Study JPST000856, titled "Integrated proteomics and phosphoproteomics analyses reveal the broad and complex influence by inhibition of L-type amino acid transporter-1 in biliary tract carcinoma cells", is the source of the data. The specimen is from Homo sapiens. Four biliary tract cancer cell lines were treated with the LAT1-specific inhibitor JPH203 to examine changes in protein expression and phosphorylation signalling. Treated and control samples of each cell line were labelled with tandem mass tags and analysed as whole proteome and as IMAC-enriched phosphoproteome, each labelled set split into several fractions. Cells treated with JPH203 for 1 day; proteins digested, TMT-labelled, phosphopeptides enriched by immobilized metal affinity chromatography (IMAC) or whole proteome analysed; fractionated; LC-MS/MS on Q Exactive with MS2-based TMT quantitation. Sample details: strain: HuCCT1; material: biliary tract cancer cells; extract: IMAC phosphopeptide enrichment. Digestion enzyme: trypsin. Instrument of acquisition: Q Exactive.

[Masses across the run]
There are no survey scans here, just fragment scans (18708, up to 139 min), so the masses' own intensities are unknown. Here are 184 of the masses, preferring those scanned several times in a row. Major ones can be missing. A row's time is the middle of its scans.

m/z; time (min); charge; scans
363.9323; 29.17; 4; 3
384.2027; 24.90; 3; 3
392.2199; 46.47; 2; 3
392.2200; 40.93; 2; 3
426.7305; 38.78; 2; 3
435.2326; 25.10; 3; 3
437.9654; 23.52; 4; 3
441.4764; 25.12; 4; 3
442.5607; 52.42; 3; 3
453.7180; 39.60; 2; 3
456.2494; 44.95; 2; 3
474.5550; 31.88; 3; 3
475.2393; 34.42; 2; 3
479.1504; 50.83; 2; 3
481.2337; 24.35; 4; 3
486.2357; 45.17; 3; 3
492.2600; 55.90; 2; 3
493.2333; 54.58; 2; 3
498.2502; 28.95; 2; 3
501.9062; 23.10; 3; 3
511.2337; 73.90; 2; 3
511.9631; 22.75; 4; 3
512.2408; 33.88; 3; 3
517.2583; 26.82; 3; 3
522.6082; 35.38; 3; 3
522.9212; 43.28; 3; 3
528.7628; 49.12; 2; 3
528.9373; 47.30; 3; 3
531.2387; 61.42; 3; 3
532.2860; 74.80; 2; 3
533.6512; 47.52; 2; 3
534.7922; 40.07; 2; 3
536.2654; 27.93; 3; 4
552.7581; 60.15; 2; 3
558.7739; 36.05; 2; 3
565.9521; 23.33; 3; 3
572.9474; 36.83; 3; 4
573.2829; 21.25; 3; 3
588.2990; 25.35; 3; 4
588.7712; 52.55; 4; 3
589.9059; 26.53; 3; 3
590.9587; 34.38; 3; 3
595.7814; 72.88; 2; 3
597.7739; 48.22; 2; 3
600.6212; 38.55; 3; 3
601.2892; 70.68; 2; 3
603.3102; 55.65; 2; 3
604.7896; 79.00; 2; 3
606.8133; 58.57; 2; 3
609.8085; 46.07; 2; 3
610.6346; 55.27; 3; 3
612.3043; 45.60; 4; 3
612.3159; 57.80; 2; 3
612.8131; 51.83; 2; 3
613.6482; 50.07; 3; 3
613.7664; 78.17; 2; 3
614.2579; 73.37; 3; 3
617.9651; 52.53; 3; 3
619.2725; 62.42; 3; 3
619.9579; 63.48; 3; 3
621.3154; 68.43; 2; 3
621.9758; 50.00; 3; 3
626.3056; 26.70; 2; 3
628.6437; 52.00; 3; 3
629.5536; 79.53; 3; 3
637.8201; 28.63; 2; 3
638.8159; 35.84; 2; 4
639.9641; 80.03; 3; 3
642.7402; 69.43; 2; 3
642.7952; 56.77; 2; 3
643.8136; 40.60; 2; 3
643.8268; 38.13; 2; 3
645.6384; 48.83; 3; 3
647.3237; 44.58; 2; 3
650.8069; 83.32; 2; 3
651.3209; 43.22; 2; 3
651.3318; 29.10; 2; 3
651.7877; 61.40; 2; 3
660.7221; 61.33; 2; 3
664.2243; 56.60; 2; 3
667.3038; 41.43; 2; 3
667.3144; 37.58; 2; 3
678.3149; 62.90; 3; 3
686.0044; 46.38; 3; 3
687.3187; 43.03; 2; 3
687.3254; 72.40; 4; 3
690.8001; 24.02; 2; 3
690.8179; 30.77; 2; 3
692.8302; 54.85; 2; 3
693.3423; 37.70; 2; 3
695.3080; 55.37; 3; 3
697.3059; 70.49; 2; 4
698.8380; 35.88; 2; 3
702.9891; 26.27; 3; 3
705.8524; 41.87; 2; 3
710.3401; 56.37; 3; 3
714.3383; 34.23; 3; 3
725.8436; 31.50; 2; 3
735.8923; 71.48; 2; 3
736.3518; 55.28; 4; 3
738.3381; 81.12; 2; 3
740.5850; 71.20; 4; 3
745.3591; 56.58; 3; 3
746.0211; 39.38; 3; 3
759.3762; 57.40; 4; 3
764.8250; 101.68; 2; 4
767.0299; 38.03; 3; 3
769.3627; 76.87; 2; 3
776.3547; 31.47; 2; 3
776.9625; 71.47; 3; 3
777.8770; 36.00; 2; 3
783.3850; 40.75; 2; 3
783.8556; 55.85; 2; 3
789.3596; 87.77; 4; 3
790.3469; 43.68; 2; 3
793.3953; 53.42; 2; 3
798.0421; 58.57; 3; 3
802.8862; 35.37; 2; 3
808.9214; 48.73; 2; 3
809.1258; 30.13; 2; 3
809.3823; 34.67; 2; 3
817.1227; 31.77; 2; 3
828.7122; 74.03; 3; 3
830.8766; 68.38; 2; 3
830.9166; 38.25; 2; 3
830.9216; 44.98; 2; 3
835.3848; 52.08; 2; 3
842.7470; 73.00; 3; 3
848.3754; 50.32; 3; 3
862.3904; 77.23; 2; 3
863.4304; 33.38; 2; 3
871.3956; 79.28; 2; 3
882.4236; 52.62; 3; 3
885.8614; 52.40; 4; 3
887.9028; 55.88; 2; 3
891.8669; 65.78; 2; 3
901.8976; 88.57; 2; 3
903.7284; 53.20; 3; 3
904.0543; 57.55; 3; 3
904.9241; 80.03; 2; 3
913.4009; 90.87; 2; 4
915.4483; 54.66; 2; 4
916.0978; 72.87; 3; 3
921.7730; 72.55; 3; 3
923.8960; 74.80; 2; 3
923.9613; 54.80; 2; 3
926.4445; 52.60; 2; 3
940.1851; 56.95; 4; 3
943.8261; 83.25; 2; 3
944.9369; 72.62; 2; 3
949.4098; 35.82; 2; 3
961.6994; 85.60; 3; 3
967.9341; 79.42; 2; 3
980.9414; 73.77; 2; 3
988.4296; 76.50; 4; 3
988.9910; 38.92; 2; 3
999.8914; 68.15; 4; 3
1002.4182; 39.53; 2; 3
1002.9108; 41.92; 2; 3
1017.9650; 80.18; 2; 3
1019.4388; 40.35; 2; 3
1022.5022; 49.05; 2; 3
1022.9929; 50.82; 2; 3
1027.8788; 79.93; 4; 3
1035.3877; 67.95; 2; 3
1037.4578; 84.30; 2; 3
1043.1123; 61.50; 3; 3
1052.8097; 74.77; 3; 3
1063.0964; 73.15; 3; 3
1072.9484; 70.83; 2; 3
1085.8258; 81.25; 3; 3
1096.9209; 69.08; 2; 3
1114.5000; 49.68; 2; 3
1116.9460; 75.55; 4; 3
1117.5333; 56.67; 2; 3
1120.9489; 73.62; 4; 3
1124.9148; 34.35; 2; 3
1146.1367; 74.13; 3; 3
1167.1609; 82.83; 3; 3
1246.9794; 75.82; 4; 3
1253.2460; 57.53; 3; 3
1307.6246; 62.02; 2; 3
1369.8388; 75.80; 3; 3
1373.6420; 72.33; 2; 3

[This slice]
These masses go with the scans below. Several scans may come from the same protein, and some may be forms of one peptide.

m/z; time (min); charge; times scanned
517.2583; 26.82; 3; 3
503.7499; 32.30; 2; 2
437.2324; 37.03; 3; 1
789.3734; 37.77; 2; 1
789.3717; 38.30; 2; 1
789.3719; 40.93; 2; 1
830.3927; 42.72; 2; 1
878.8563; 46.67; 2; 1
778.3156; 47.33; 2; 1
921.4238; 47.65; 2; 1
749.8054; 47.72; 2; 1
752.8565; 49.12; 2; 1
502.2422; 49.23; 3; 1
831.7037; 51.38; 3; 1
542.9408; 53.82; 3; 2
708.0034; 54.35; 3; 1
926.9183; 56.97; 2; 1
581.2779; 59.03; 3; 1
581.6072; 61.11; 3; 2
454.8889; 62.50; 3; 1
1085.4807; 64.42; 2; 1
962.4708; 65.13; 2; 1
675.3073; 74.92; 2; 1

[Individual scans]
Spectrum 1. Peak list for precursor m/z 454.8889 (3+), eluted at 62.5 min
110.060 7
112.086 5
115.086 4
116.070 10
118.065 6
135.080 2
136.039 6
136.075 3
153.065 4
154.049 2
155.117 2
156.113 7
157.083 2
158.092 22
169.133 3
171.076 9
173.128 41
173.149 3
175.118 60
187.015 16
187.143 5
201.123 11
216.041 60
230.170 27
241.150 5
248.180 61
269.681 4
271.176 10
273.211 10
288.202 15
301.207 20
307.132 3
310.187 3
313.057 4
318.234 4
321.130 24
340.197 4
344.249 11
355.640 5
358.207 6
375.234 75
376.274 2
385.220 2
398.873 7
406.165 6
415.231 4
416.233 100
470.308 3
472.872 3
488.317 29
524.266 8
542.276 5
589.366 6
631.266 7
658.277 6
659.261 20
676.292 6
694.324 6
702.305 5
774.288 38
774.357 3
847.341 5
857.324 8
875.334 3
Assigned peaks: 175.118 y1 +R, 288.202 y2 +L, 375.234 y3 +S, 488.317 y4 +L, 589.366 y5 +T, 301.207 b1 +[+229.1629]-A, 416.233 b2 +D, 659.261 b3 +Y[+79.9663], 774.288 b4 +D, 875.334 b5 +T, 158.092 y1-NH3, 271.176 y2-NH3, 358.207 y3-NH3, 470.308 y4-H2O, 857.324 b5-H2O, 273.211 a1, 631.266 a3, 847.341 a5, 173.128 int LS-CO, 201.123 int LS, 112.086 imm(R-NH3), 136.075 imm(Y), 216.041 imm(Y(ph)), 230.170 whole tag
First choice: [+229.1629]-ADY[+79.9663]DTLSLR, probability 0.99
From: Plakophilin-3 (PKP3, Q9Y446)

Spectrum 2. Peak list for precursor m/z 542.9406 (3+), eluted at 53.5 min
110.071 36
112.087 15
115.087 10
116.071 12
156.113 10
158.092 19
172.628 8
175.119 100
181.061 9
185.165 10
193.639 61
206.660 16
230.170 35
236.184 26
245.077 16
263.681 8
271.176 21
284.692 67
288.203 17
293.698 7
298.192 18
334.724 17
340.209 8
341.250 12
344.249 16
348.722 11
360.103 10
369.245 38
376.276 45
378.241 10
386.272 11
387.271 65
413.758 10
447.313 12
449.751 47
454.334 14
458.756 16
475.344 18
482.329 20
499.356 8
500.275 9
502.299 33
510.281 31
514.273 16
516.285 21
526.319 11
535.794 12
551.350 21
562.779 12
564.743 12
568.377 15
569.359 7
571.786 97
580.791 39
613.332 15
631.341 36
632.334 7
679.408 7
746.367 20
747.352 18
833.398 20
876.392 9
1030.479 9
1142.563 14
Assigned peaks: 175.119 y1 +R, 288.203 y2 +I, 387.271 y3 +V, 502.299 y4 +D, 631.341 y5 +E, 746.367 y6 +D, 833.398 y7 +S, 386.272 b1 +[+229.1629]-R, 193.639 b1++, 499.356 b2 +L, 158.092 y1-NH3, 271.176 y2-NH3, 613.332 y5-H2O, 1030.479 y9-H3PO4, 482.329 b2-NH3, 568.377 b3-H3PO4, 284.692 b3-H3PO4++, 348.722 b4-H3PO4++, 449.751 b6-H3PO4++, 514.273 b7-H3PO4++, 1142.563 b8-H3PO4, 571.786 b8-H3PO4++, 510.281 precursor-H3PO4+++, 245.077 int DE, 360.103 int DED, 112.087 imm(R-NH3), 230.170 whole tag
First choice: [+229.1629]-RLS[+79.9663]QSDEDVIR, probability 0.98
From: WD repeat-containing protein 26 (WDR26, Q9H7D7)

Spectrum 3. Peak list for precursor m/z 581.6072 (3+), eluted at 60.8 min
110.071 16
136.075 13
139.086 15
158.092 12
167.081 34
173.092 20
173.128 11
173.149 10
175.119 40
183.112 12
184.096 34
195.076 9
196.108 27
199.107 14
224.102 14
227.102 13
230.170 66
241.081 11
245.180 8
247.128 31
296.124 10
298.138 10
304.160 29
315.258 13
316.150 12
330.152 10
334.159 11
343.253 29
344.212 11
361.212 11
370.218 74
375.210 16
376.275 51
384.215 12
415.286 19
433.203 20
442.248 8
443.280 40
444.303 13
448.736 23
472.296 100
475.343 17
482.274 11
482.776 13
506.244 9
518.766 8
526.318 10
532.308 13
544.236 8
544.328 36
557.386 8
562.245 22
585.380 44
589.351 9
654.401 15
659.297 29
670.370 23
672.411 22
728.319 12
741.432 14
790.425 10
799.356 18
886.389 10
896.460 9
Assigned peaks: 175.119 y1 +R, 304.160 y2 +E, 433.203 y3 +E, 562.245 y4 +Q[+0.9840], 659.297 y5 +P, 330.152 y5++, 343.253 b1 +[+229.1629]-L, 472.296 b2 +E, 585.380 b3 +L, 672.411 b4 +S, 158.092 y1-NH3, 544.236 y4-H2O, 728.319 y6-H2O, 799.356 y7-H2O, 886.389 y8-H3PO4, 654.401 b4-H2O, 741.432 b5-H2O, 315.258 a1, 444.303 a2, 557.386 a3, 230.170 whole tag
First choice: [+229.1629]-LELSSS[+79.9663]ASPQ[+0.9840]EER, probability 0.90
From: Activating molecule in BECN1-regulated autophagy protein 1 (AMBRA1, Q9C0C7)

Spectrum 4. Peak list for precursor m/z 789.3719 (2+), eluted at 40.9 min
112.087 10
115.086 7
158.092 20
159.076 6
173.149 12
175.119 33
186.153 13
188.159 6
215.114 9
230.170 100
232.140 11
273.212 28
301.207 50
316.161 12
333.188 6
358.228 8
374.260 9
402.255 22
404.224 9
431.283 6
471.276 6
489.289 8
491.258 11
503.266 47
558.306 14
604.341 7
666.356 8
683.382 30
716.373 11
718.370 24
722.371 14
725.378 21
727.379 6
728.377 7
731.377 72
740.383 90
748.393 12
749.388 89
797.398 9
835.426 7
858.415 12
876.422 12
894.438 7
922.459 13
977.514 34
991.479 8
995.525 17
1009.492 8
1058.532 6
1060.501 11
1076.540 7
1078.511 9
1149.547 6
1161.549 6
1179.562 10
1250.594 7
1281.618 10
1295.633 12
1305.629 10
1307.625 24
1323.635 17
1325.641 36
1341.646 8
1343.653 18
Assigned peaks: 175.119 y1 +R, 232.140 y2 +G, 333.188 y3 +T, 404.224 y4 +A, 491.258 y5 +S, 604.341 y6 +L, 748.393 y8 +GS, 835.426 y9 +S, 922.459 y10 +S, 301.207 b1 +[+229.1629]-A, 402.255 b2 +T, 489.289 b3 +S, 158.092 y1-NH3, 215.114 y2-NH3, 316.161 y3-NH3, 991.479 y11-H3PO4, 1078.511 y12-H3PO4, 1179.562 y13-H3PO4, 471.276 b3-H2O, 558.306 b4-H3PO4, 876.422 b8-H3PO4, 1076.540 b10-H3PO4, 273.212 a1, 374.260 a2, 740.383 precursor-H3PO4++, 159.076 int SA, 112.087 imm(R-NH3), 230.170 whole tag
First choice: [+229.1629]-ATSS[+79.9663]SSGSLSATGR, probability 0.70; else [+229.1629]-ATS[+79.9663]SSSGSLSATGR, probability 0.25
Localization is not certain.
From: Lamin-B2 (LMNB2, Q03252)

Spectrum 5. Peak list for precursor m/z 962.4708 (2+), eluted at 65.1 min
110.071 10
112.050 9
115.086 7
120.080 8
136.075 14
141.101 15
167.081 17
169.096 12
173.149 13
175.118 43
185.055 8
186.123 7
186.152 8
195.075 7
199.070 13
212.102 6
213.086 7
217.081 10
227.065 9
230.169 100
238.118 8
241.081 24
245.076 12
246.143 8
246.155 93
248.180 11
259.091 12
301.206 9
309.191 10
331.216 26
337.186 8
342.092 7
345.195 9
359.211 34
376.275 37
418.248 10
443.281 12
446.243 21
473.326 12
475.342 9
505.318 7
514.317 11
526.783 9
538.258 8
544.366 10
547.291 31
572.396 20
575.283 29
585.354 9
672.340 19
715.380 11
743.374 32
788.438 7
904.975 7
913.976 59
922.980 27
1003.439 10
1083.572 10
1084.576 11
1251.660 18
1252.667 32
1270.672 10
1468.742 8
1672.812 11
Assigned peaks: 175.118 y1 +R, 246.155 y2 +A, 359.211 b1 +[+229.1629]-E, 446.243 b2 +S, 575.283 b3 +E, 672.340 b4 +P, 743.374 b5 +A, 1083.572 y11-H3PO4, 331.216 a1, 418.248 a2, 547.291 a3, 715.380 a5, 337.186 int PAPA, 230.169 whole tag, 1084.576 y11-H3PO4 13C
First choice: [+229.1629]-ESEPAPAS[+79.9663]VTALTDAR, probability 0.65; else [+229.1629]-ESEPAPASVT[+79.9663]ALTDAR, probability 0.20; else [+229.1629]-ESEPAPASVTALT[+79.9663]DAR, probability 0.10
Localization is not certain.
From: Heat shock factor protein 1 (HSF1, Q00613)

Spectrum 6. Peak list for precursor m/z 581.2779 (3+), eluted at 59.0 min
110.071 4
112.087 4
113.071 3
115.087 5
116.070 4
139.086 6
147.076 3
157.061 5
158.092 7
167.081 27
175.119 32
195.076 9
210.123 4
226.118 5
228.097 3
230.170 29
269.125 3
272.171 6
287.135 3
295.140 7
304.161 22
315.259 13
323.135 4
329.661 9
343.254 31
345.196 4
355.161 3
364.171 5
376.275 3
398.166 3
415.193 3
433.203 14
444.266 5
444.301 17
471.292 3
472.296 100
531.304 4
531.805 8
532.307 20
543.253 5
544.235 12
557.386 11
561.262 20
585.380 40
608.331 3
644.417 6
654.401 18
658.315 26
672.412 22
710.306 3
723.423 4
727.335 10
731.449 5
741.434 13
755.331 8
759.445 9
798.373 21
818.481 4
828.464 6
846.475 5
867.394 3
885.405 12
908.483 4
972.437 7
Relative to scan 3, this peptide measures about 0.99 Da lighter. Shared peaks include scan 3's b1, b2, b3, b4, y1, y2 and y3. Moved by the same mass, divided by the ion's charge: that scan's y4 to 561.262, y5 to 658.315, y5++ to 329.661.
Assigned peaks: 175.119 y1 +R, 304.161 y2 +E, 433.203 y3 +E, 561.262 y4 +Q, 658.315 y5 +P, 329.661 y5++, 343.254 b1 +[+229.1629]-L, 472.296 b2 +E, 585.380 b3 +L, 672.412 b4 +S, 759.445 b5 +S, 846.475 b6 +S, 158.092 y1-NH3, 287.135 y2-NH3, 415.193 y3-H2O, 543.253 y4-H2O, 544.235 y4-NH3, 727.335 y6-H3PO4, 364.171 y6-H3PO4++, 798.373 y7-H3PO4, 885.405 y8-H3PO4, 972.437 y9-H3PO4, 654.401 b4-H2O, 741.434 b5-H2O, 828.464 b6-H2O, 315.259 a1, 444.301 a2, 557.386 a3, 644.417 a4, 731.449 a5, 818.481 a6, 226.118 int PQ, 355.161 int PQE, 112.087 imm(R-NH3), 230.170 whole tag
First choice: [+229.1629]-LELSSSAS[+79.9663]PQEER, probability 0.99
From: Activating molecule in BECN1-regulated autophagy protein 1 (AMBRA1, Q9C0C7)

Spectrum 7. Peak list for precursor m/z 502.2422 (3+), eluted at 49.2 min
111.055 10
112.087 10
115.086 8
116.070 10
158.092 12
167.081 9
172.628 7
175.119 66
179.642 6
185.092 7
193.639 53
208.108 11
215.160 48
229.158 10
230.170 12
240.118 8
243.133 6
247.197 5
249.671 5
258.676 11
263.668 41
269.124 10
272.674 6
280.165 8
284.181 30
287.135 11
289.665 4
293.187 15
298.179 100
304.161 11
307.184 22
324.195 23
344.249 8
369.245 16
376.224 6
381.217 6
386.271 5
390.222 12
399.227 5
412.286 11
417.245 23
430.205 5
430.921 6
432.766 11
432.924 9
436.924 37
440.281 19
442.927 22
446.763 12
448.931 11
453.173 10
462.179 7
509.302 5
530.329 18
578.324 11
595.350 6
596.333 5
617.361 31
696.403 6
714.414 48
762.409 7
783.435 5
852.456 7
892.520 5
Assigned peaks: 175.119 y1 +R, 304.161 y2 +E, 417.245 y3 +I, 530.329 y4 +L, 617.361 y5 +S, 714.414 y6 +P, 386.271 b1 +[+229.1629]-R, 193.639 b1++, 229.158 b2++ +A, 158.092 y1-NH3, 287.135 y2-NH3, 696.403 y6-H2O, 783.435 y7-H3PO4, 440.281 b2-NH3, 263.668 b3-H3PO4++, 112.087 imm(R-NH3), 230.170 whole tag
First choice: [+229.1629]-RAS[+79.9663]S[+79.9663]PSLIER, probability 0.99
From: Uncharacterized protein C1orf226 (C1orf226, A1L170)

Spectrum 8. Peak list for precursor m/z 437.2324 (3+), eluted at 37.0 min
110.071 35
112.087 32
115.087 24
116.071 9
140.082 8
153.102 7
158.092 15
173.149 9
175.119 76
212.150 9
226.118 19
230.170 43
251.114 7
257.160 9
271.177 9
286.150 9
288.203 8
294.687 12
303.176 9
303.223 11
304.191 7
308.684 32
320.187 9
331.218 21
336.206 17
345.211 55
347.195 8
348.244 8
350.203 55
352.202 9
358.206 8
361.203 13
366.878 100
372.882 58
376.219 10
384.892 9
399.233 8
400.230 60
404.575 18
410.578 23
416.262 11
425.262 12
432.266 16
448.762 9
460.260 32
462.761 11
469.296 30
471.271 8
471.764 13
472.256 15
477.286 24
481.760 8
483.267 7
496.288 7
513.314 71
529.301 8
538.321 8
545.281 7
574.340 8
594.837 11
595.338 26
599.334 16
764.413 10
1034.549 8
Assigned peaks: 288.203 y2 +RL, 416.262 y3 +Q, 513.314 y4 +P, 257.160 y4++, 331.218 b1 +[+229.1629]-T, 460.260 b2 +E, 308.684 b3++ +R, 271.177 y2-NH3, 399.233 y3-NH3, 496.288 y4-NH3, 599.334 b3-NH3, 350.203 b4-H3PO4++, 462.761 b6-H3PO4++, 303.223 a1, 432.266 a2, 404.575 precursor-H3PO4+++, 112.087 imm(R-NH3), 230.170 whole tag
First choice: [+229.1629]-TERT[+79.9663]PQRL, probability 0.99
From: Thrombomodulin (THBD, P07204)

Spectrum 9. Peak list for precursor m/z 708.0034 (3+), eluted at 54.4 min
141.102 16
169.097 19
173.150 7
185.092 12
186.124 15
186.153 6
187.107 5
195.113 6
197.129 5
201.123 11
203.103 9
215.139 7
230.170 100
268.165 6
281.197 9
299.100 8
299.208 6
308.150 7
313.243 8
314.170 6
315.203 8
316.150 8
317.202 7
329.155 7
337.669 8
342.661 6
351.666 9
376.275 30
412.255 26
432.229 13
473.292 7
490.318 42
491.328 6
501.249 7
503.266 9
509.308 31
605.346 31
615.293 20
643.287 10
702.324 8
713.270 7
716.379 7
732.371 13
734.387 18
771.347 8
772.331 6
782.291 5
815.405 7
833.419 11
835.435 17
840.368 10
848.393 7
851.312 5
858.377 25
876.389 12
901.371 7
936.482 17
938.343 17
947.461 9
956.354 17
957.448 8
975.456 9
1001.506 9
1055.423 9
Assigned peaks: 376.275 y1 +K[+229.1629], 490.318 y2 +N, 605.346 y3 +D, 734.387 y4 +E, 835.435 y5 +T, 936.482 y6 +T, 317.202 b1 +[+229.1629]-S, 432.229 b2 +N[+0.9840], 473.292 y2-NH3, 716.379 y4-H2O, 501.249 b3-H2O, 615.293 b4-H2O, 782.291 b5-H2O, 876.389 b7-H3PO4, 956.354 b7-H2O, 975.456 b8-H3PO4, 1055.423 b8-H2O, 702.324 precursor-NH3+++, 230.170 whole tag
First choice: [+229.1629]-SN[+0.9840]SNS[+79.9663]SSVITTEDNK[+229.1629], probability 0.90
From: Filamin A-interacting protein 1-like (FILIP1L, Q4L180)

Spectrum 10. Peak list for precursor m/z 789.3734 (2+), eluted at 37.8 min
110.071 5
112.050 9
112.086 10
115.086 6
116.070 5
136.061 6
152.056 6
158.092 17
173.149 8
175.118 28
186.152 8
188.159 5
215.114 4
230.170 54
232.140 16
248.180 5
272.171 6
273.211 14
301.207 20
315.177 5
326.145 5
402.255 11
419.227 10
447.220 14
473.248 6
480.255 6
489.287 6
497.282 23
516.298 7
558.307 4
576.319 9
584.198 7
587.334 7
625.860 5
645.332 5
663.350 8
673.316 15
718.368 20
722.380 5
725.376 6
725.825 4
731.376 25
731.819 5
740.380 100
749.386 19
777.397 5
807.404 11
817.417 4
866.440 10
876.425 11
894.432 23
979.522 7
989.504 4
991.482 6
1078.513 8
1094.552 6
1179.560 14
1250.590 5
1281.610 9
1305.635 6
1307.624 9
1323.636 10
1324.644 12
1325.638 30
Assigned peaks: 175.118 y1 +R, 232.140 y2 +G, 301.207 b1 +[+229.1629]-A, 402.255 b2 +T, 489.287 b3 +S, 576.319 b4 +S, 663.350 b5 +S, 807.404 b7 +SG, 894.432 b8 +S, 1094.552 b10 +LS, 158.092 y1-NH3, 215.114 y2-NH3, 315.177 y3-H3PO4, 473.248 y5-H3PO4, 817.417 y9-H3PO4, 991.482 y11-H3PO4, 1078.513 y12-H3PO4, 1179.560 y13-H3PO4, 558.307 b4-H2O, 876.425 b8-H2O, 989.504 b9-H2O, 273.211 a1, 866.440 a8, 740.380 precursor-H3PO4++, 112.086 imm(R-NH3), 230.170 whole tag
First choice: [+229.1629]-ATSSSSGSLSAT[+79.9663]GR, probability 0.85; else [+229.1629]-ATSSSSGSLS[+79.9663]ATGR, probability 0.10
Localization is not certain.
From: Lamin-B2 (LMNB2, Q03252)

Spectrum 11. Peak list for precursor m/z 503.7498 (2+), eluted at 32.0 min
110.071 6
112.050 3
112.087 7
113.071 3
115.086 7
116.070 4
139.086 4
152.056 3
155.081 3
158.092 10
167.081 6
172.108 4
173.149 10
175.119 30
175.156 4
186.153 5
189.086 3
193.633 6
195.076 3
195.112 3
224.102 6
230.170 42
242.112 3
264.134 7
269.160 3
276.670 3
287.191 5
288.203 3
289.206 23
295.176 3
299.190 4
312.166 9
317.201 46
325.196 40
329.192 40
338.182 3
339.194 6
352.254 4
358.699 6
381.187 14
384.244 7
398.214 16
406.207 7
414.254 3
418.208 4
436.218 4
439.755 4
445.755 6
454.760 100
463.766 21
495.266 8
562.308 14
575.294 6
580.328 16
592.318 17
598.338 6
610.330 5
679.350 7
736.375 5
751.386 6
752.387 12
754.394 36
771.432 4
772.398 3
Assigned peaks: 175.119 y1 +R, 329.192 y3 +PG, 317.201 b1 +[+229.1629]-S, 414.254 b2 +P, 158.092 y1-NH3, 312.166 y3-NH3, 398.214 y4-H3PO4, 495.266 y5-H3PO4, 592.318 y6-H3PO4, 580.328 b4-H3PO4, 289.206 a1, 454.760 precursor-H3PO4++, 155.081 int PG, 195.112 int PP, 112.087 imm(R-NH3), 230.170 whole tag
First choice: [+229.1629]-SPPS[+79.9663]PGR, probability 0.95
From: Lamin-B2 (LMNB2, Q03252) (or a close relative)

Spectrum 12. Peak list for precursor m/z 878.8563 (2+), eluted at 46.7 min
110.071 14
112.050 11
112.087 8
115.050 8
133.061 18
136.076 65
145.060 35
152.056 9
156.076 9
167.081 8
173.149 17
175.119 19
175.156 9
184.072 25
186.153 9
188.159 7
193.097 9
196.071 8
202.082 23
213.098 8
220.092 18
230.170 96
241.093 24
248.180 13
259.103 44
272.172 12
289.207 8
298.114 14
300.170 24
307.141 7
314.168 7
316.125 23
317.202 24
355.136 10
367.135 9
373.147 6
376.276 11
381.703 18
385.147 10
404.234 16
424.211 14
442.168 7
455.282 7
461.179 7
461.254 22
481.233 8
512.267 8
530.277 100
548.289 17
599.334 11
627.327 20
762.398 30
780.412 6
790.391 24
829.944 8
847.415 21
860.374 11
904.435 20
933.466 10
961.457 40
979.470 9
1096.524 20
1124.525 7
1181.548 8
Assigned peaks: 133.061 y2 +GG, 220.092 y3 +S, 317.202 b1 +[+229.1629]-S, 404.234 b2 +S, 461.254 b3 +G, 115.050 y2-H2O, 202.082 y3-H2O, 259.103 y4-H2O, 316.125 y5-H2O, 373.147 y6-H2O, 530.277 b4-H3PO4, 627.327 b5-H3PO4, 790.391 b6-H3PO4, 847.415 b7-H3PO4, 904.435 b8-H3PO4, 961.457 b9-H3PO4, 1124.525 b10-H3PO4, 1181.548 b11-H3PO4, 289.207 a1, 145.060 int SG, 136.076 imm(Y), 230.170 whole tag
First choice: [+229.1629]-SSGS[+79.9663]PYGGGYGSGGGSGG, probability 0.85
From: Heterogeneous nuclear ribonucleoprotein A3 (HNRNPA3, P51991)

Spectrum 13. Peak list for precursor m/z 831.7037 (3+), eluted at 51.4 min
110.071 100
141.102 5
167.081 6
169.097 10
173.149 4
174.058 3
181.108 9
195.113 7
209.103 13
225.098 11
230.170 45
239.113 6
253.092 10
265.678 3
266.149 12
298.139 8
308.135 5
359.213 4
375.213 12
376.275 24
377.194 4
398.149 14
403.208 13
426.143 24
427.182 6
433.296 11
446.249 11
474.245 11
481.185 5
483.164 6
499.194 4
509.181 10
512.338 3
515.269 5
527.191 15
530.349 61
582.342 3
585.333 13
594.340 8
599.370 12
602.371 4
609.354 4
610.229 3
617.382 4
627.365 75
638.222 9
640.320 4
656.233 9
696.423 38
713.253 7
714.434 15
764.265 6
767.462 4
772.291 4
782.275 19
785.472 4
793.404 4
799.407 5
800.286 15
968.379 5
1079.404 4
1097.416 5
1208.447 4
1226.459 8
Assigned peaks: 376.275 y1 +K[+229.1629], 433.296 y2 +G, 530.349 y3 +P, 265.678 y3++, 174.058 b1 +[+42.0106]-M, 426.143 b3 +DH, 527.191 b4 +T, 656.233 b5 +E, 713.253 b6 +G, 800.286 b7 +S, 968.379 b9 +PA, 1097.416 b10 +E, 1226.459 b11 +E, 512.338 y3-H2O, 599.370 y4-H3PO4, 696.423 y5-H3PO4, 767.462 y6-H3PO4, 585.333 y10-H3PO4++, 509.181 b4-H2O, 638.222 b5-H2O, 782.275 b7-H2O, 1079.404 b10-H2O, 1208.447 b11-H2O, 398.149 a3, 499.194 a4, 772.291 a7, 141.102 int PA-CO, 169.097 int PA, 181.108 int AH-CO, 195.113 int PP, 209.103 int AH, 225.098 int DH-CO, 239.113 int HT, 253.092 int DH, 266.149 int PPA, 298.139 int PAE, 377.194 int PAHA, 403.208 int PPAH, 427.182 int PAEE, 474.245 int PPAHA, 110.071 imm(H), 230.170 whole tag
First choice: [+42.0106]-MDHTEGSPAEEPPAHAPS[+79.9663]PGK[+229.1629], probability 0.99
From: Recombining binding protein suppressor of hairless (RBPJ, Q06330)

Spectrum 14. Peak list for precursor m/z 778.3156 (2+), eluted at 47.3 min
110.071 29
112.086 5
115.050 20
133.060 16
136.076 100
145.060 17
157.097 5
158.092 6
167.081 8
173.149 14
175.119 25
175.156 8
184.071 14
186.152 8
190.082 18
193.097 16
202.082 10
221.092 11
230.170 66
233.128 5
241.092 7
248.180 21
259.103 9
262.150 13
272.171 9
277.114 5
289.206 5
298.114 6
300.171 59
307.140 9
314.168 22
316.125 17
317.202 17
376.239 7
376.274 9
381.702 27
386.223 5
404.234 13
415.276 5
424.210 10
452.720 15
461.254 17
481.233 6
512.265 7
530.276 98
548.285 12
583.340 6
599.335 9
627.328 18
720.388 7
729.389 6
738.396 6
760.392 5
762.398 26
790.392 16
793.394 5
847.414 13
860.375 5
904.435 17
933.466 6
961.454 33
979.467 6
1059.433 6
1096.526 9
Against scan 12, the neutral mass is about 201.08 Da lighter. Recurring here: that scan's b1, b2, b3 and y2.
Assigned peaks: 133.060 y2 +GG, 190.082 y3 +G, 277.114 y4 +S, 317.202 b1 +[+229.1629]-S, 404.234 b2 +S, 461.254 b3 +G, 1059.433 b9, 115.050 y2-H2O, 259.103 y4-H2O, 316.125 y5-H2O, 386.223 b2-H2O, 530.276 b4-H3PO4, 627.328 b5-H3PO4, 790.392 b6-H3PO4, 847.414 b7-H3PO4, 904.435 b8-H3PO4, 961.454 b9-H3PO4, 289.206 a1, 376.239 a2, 145.060 int SG, 184.071 int GSG-H2O, 193.097 int YG-CO, 202.082 int GSG, 221.092 int YG, 136.076 imm(Y), 230.170 whole tag
First choice: [+229.1629]-SSGS[+79.9663]PYGGGYGSGGG, probability 0.99
From: Heterogeneous nuclear ribonucleoprotein A3 (HNRNPA3, P51991)

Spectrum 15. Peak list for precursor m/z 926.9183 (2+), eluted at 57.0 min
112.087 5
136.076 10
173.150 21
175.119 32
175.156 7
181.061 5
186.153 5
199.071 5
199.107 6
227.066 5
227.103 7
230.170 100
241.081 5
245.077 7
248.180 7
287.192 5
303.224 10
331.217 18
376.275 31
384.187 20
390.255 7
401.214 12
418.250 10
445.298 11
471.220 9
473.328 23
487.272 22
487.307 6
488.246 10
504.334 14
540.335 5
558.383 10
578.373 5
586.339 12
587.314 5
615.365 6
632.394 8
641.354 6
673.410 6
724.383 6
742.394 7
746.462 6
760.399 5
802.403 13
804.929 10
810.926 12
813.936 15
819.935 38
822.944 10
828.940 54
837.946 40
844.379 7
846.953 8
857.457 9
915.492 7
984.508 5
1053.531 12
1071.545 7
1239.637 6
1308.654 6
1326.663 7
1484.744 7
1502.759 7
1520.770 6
Assigned peaks: 175.119 y1 +R, 401.214 y3 +PE, 488.246 y4 +S, 587.314 y5 +V, 802.403 y7 +SQ, 915.492 y8 +I, 331.217 b1 +[+229.1629]-T, 418.250 b2 +S, 384.187 y3-NH3, 471.220 y4-NH3, 984.508 y9-H3PO4, 1071.545 y10-H3PO4, 487.272 b3-H3PO4, 586.339 b4-H3PO4, 303.224 a1, 390.255 a2, 112.087 imm(R-NH3), 230.170 whole tag
First choice: [+229.1629]-TSS[+79.9663]VSS[+79.9663]ISQVSPER, probability 0.80; else [+229.1629]-TSS[+79.9663]VS[+79.9663]SISQVSPER, probability 0.15
Localization is not certain.
From: Phosphatidylinositol 4-kinase alpha (PI4KA, P42356)

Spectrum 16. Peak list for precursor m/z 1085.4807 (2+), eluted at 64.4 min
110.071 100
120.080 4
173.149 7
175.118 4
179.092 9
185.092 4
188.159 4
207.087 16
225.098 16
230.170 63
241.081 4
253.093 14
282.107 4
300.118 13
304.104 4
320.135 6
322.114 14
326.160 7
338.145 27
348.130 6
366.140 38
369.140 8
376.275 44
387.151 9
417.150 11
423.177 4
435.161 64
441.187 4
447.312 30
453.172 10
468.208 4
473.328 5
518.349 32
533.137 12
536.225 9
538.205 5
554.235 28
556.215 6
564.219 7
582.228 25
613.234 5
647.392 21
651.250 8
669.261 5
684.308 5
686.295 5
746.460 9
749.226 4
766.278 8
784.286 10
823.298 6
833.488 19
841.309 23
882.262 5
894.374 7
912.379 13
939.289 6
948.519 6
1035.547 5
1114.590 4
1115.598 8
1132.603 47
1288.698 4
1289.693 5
Assigned peaks: 376.275 y1 +K[+229.1629], 447.312 y2 +A, 518.349 y3 +A, 647.392 y4 +E, 746.460 y5 +V, 833.488 y6 +S, 948.519 y7 +D, 1035.547 y8 +S, 1132.603 y9 +P, 1288.698 y11 +GV, 366.140 b3 +[+42.0106]-ADH, 533.137 b4 +S[+79.9663], 882.262 b7 +FSD, 939.289 b8 +G, 1114.590 y9-H2O, 348.130 b3-H2O, 435.161 b4-H3PO4, 582.228 b5-H3PO4, 669.261 b6-H3PO4, 749.226 b6-H2O, 784.286 b7-H3PO4, 841.309 b8-H3PO4, 338.145 a3, 185.092 int PS, 225.098 int DH-CO, 253.093 int DH, 282.107 int PSD-H2O, 300.118 int PSD, 387.151 int PSDS, 110.071 imm(H), 120.080 imm(F), 230.170 whole tag, 1289.693 y11 13C
First choice: [+42.0106]-ADHS[+79.9663]FSDGVPSDSVEAAK[+229.1629], probability 0.75; else [+42.0106]-ADHSFS[+79.9663]DGVPSDSVEAAK[+229.1629], probability 0.25
Localization is not certain.
From: Nucleosome assembly protein 1-like 4 (NAP1L4, Q99733)

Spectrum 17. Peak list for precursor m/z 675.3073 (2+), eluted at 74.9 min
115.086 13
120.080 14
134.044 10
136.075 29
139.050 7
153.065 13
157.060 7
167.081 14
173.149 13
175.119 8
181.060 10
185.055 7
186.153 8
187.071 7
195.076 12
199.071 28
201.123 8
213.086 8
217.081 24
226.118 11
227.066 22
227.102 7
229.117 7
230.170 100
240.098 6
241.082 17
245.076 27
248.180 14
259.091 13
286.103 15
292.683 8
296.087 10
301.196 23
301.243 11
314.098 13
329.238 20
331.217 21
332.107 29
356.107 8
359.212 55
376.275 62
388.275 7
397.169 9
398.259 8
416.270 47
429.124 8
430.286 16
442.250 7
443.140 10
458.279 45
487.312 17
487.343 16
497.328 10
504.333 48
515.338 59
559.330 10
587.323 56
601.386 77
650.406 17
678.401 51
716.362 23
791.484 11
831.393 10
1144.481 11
Assigned peaks: 134.044 y1 +D, 329.238 b1 +[+229.1629]-V, 416.270 b2 +S, 515.338 b3 +V, 678.401 b4 +Y, 791.484 b5 +L, 217.081 y2-H3PO4, 332.107 y3-H3PO4, 398.259 b2-H2O, 497.328 b3-H2O, 301.243 a1, 388.275 a2, 487.343 a3, 650.406 a4, 136.075 imm(Y), 230.170 whole tag
First choice: [+229.1629]-VSVYLEDT[+79.9663]D, probability 0.99
From: Myelin protein zero-like protein 2 (MPZL2, O60487)

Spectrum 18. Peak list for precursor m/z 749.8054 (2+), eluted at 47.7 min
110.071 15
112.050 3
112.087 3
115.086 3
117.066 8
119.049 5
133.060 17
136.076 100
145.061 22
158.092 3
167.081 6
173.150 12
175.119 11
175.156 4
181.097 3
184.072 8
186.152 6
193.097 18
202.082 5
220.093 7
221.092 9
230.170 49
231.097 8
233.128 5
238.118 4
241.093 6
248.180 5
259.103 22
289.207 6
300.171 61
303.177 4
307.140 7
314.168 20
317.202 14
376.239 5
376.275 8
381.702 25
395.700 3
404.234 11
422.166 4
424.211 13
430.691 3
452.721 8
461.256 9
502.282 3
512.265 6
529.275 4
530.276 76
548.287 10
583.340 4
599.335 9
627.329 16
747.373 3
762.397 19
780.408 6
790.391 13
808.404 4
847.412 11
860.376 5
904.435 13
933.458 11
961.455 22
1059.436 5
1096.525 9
Against scan 14, the neutral mass is about 57.02 Da lighter. Recurring here: that scan's b1, b2, b3, b9 and y2. Shifted by that mass: scan 14's y4 to 220.093 (y3 here).
Assigned peaks: 133.060 y2 +GG, 220.093 y3 +S, 317.202 b1 +[+229.1629]-S, 404.234 b2 +S, 461.256 b3 +G, 1059.436 b9, 202.082 y3-H2O, 259.103 y4-H2O, 422.166 y5-H2O, 530.276 b4-H3PO4, 627.329 b5-H3PO4, 790.391 b6-H3PO4, 847.412 b7-H3PO4, 904.435 b8-H3PO4, 961.455 b9-H3PO4, 289.207 a1, 376.239 a2, 117.066 int SG-CO, 145.061 int SG, 193.097 int YG-CO, 221.092 int YG, 136.076 imm(Y), 230.170 whole tag
First choice: [+229.1629]-SSGS[+79.9663]PYGGGYGSGG, probability 0.99
From: Heterogeneous nuclear ribonucleoprotein A3 (HNRNPA3, P51991)

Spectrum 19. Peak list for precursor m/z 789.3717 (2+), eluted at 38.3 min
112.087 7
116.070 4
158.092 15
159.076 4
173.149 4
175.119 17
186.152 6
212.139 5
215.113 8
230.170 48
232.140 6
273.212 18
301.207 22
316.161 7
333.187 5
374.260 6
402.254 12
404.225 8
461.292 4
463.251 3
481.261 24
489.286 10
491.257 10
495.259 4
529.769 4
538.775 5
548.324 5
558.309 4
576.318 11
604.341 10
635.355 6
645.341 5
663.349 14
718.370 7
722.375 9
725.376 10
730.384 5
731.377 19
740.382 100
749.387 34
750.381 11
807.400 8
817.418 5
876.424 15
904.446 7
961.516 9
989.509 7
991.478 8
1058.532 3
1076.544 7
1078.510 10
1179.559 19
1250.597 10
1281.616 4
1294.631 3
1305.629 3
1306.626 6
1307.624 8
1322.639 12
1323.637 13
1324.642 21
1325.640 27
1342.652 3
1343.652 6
The same precursor as scan 10. A modification may sit on another residue here, which would move the fragments between the two sites. Shared peaks include that scan's b1, b2, b3, b4, b5, b7, y1 and y2.
Assigned peaks: 175.119 y1 +R, 232.140 y2 +G, 333.187 y3 +T, 404.225 y4 +A, 491.257 y5 +S, 604.341 y6 +L, 301.207 b1 +[+229.1629]-A, 402.254 b2 +T, 489.286 b3 +S, 576.318 b4 +S, 663.349 b5 +S, 750.381 b6 +S, 807.400 b7 +G, 158.092 y1-NH3, 215.113 y2-NH3, 316.161 y3-NH3, 730.384 y8-H3PO4, 817.418 y9-H3PO4, 904.446 y10-H3PO4, 991.478 y11-H3PO4, 1078.510 y12-H3PO4, 1179.559 y13-H3PO4, 558.309 b4-H2O, 645.341 b5-H2O, 876.424 b8-H3PO4, 989.509 b9-H3PO4, 1076.544 b10-H3PO4, 273.212 a1, 374.260 a2, 461.292 a3, 548.324 a4, 635.355 a5, 740.382 precursor-H3PO4++, 159.076 int SA, 112.087 imm(R-NH3), 230.170 whole tag
First choice: [+229.1629]-ATSSSSGS[+79.9663]LSATGR, probability 0.99
From: Lamin-B2 (LMNB2, Q03252)

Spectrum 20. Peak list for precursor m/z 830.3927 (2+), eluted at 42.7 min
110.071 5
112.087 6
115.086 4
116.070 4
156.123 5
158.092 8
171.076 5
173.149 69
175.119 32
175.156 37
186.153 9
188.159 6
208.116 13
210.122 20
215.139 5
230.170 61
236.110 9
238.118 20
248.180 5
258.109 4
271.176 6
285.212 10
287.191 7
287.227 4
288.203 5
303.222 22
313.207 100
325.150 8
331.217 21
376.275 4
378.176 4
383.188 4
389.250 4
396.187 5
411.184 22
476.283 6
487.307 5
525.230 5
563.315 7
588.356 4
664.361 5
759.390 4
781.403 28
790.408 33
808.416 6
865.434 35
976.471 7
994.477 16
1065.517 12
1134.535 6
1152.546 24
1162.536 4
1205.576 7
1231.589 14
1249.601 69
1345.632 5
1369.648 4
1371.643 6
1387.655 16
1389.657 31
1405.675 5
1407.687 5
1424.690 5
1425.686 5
Assigned peaks: 175.119 y1 +R, 288.203 y2 +L, 389.250 y3 +T, 476.283 y4 +S, 563.315 y5 +S, 664.361 y6 +T, 808.416 y8 +GS, 865.434 y9 +G, 994.477 y10 +E, 1065.517 y11 +A, 1152.546 y12 +S, 1249.601 y13 +P, 411.184 b1 +[+229.1629]-T[+79.9663], 158.092 y1-NH3, 271.176 y2-NH3, 790.408 y8-H2O, 976.471 y10-H2O, 1134.535 y12-H2O, 1231.589 y13-H2O, 383.188 a1, 781.403 precursor-H3PO4++, 258.109 int AEG, 112.087 imm(R-NH3), 230.170 whole tag
First choice: [+229.1629]-T[+79.9663]PSAEGGSTSSTLR, probability 0.99
From: General transcription factor IIF subunit 1 (GTF2F1, P35269)

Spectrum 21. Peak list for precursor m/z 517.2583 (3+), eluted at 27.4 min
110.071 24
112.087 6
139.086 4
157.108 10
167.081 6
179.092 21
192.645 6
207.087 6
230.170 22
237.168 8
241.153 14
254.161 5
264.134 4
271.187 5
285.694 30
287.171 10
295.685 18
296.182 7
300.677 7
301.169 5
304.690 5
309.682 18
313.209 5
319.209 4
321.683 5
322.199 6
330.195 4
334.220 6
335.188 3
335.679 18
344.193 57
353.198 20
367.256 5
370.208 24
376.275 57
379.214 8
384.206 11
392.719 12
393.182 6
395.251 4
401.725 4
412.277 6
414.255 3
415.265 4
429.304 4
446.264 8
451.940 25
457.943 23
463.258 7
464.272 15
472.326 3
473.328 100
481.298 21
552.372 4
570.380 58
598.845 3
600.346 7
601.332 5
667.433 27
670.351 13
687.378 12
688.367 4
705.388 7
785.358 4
Assigned peaks: none made
First choice: no reliable match

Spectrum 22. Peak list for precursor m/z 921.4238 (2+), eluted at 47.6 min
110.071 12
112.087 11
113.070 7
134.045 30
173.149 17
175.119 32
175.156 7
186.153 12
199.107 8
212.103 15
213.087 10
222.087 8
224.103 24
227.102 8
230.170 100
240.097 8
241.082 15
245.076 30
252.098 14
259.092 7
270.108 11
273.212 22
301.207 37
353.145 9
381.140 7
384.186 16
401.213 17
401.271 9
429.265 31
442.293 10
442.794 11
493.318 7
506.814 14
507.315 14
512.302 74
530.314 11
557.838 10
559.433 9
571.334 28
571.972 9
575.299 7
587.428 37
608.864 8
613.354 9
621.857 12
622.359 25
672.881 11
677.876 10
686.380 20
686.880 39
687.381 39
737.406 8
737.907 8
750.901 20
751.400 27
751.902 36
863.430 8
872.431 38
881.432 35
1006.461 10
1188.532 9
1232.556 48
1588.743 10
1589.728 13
Assigned peaks: 175.119 y1 +R, 401.213 y3 +PE, 1006.461 y9, 1232.556 y11 +PE, 301.207 b1 +[+229.1629]-A, 429.265 b2 +Q, 384.186 y3-NH3, 512.302 b3-H3PO4, 273.212 a1, 401.271 a2, 872.431 precursor-H3PO4++, 112.087 imm(R-NH3), 230.170 whole tag
First choice: [+229.1629]-AQT[+79.9663]PESC[+57.0215]GSLTPER, probability 0.90
From: Filamin A-interacting protein 1-like (FILIP1L, Q4L180)

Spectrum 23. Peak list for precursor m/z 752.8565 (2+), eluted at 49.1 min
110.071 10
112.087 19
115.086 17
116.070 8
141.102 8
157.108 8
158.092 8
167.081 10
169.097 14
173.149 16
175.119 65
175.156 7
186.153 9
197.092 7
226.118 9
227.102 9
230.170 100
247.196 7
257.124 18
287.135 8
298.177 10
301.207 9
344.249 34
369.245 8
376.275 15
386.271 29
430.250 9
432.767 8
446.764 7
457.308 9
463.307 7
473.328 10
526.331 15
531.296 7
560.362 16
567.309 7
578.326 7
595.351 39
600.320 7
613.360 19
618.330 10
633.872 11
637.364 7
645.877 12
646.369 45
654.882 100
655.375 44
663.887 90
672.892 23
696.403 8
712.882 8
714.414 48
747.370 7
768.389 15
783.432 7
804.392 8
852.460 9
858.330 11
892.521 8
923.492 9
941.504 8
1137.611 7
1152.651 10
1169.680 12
Same neutral mass as scan 7, at another charge and at about the same time. Shared peaks include scan 7's b1, y1 and y6.
Assigned peaks: 175.119 y1 +R, 714.414 y6, 386.271 b1 +[+229.1629]-R, 457.308 b2 +A, 157.108 y1-H2O, 158.092 y1-NH3, 287.135 y2-NH3, 696.403 y6-H2O, 783.432 y7-H3PO4, 526.331 b3-H3PO4, 112.087 imm(R-NH3), 230.170 whole tag
First choice: [+229.1629]-RAS[+79.9663]S[+79.9663]PSLIER, probability 0.70; else [+229.1629]-RAS[+79.9663]SPS[+79.9663]LIER, probability 0.25
Localization is not certain.
From: Uncharacterized protein C1orf226 (C1orf226, A1L170)

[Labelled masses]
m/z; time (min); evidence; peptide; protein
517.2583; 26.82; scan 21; not assigned; -
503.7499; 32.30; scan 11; [+229.1629]-SPPS[+79.9663]PGR; LMNB2 (or a close relative)
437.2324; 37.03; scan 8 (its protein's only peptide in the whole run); [+229.1629]-TERT[+79.9663]PQRL; THBD (rests on one peptide)
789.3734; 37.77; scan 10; [+229.1629]-ATSSSSGSLSAT[+79.9663]GR (site uncertain); LMNB2
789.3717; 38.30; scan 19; [+229.1629]-ATSSSSGS[+79.9663]LSATGR; LMNB2
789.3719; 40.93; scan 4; [+229.1629]-ATSS[+79.9663]SSGSLSATGR (site uncertain); LMNB2
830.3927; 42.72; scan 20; [+229.1629]-T[+79.9663]PSAEGGSTSSTLR; GTF2F1
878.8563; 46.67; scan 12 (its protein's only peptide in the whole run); [+229.1629]-SSGS[+79.9663]PYGGGYGSGGGSGG; HNRNPA3 (rests on one peptide)
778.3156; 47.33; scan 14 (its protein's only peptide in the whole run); [+229.1629]-SSGS[+79.9663]PYGGGYGSGGG; HNRNPA3 (rests on one peptide)
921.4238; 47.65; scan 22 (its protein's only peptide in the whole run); [+229.1629]-AQT[+79.9663]PESC[+57.0215]GSLTPER; FILIP1L (rests on one peptide)
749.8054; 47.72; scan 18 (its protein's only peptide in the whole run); [+229.1629]-SSGS[+79.9663]PYGGGYGSGG; HNRNPA3 (rests on one peptide)
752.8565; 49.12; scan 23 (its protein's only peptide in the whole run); [+229.1629]-RAS[+79.9663]S[+79.9663]PSLIER (site uncertain); C1orf226 (rests on one peptide)
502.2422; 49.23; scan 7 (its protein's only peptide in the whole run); [+229.1629]-RAS[+79.9663]S[+79.9663]PSLIER; C1orf226 (rests on one peptide)
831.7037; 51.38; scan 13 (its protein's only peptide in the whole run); [+42.0106]-MDHTEGSPAEEPPAHAPS[+79.9663]PGK[+229.1629]; RBPJ (rests on one peptide)
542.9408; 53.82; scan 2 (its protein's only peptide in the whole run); [+229.1629]-RLS[+79.9663]QSDEDVIR; WDR26 (rests on one peptide)
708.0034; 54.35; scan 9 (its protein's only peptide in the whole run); [+229.1629]-SN[+0.9840]SNS[+79.9663]SSVITTEDNK[+229.1629]; FILIP1L (rests on one peptide)
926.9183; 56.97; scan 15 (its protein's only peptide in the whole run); [+229.1629]-TSS[+79.9663]VSS[+79.9663]ISQVSPER (site uncertain); PI4KA (rests on one peptide)
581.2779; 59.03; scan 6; [+229.1629]-LELSSSAS[+79.9663]PQEER; AMBRA1
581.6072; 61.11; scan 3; [+229.1629]-LELSSS[+79.9663]ASPQ[+0.9840]EER; AMBRA1
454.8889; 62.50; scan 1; [+229.1629]-ADY[+79.9663]DTLSLR; PKP3
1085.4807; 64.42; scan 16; [+42.0106]-ADHS[+79.9663]FSDGVPSDSVEAAK[+229.1629] (site uncertain); NAP1L4
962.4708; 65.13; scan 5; [+229.1629]-ESEPAPAS[+79.9663]VTALTDAR (site uncertain); HSF1
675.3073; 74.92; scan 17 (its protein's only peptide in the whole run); [+229.1629]-VSVYLEDT[+79.9663]D; MPZL2 (rests on one peptide)

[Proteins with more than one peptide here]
- Scans 4, 10, 11 and 19: 2 peptides of Lamin-B2 (LMNB2, Q03252). These scans cover residues 2-8 and 417-430 of its 620 residues. 1 of the peptides could also come from a close relative.
- Scans 9 and 22: 2 peptides of Filamin A-interacting protein 1-like (FILIP1L, Q4L180). These scans cover residues 984-997 and 1047-1061 of its 1135 residues.
- Scans 12, 14 and 18: 3 peptides of Heterogeneous nuclear ribonucleoprotein A3 (HNRNPA3, P51991). These scans cover residues 355-372 of its 378 residues.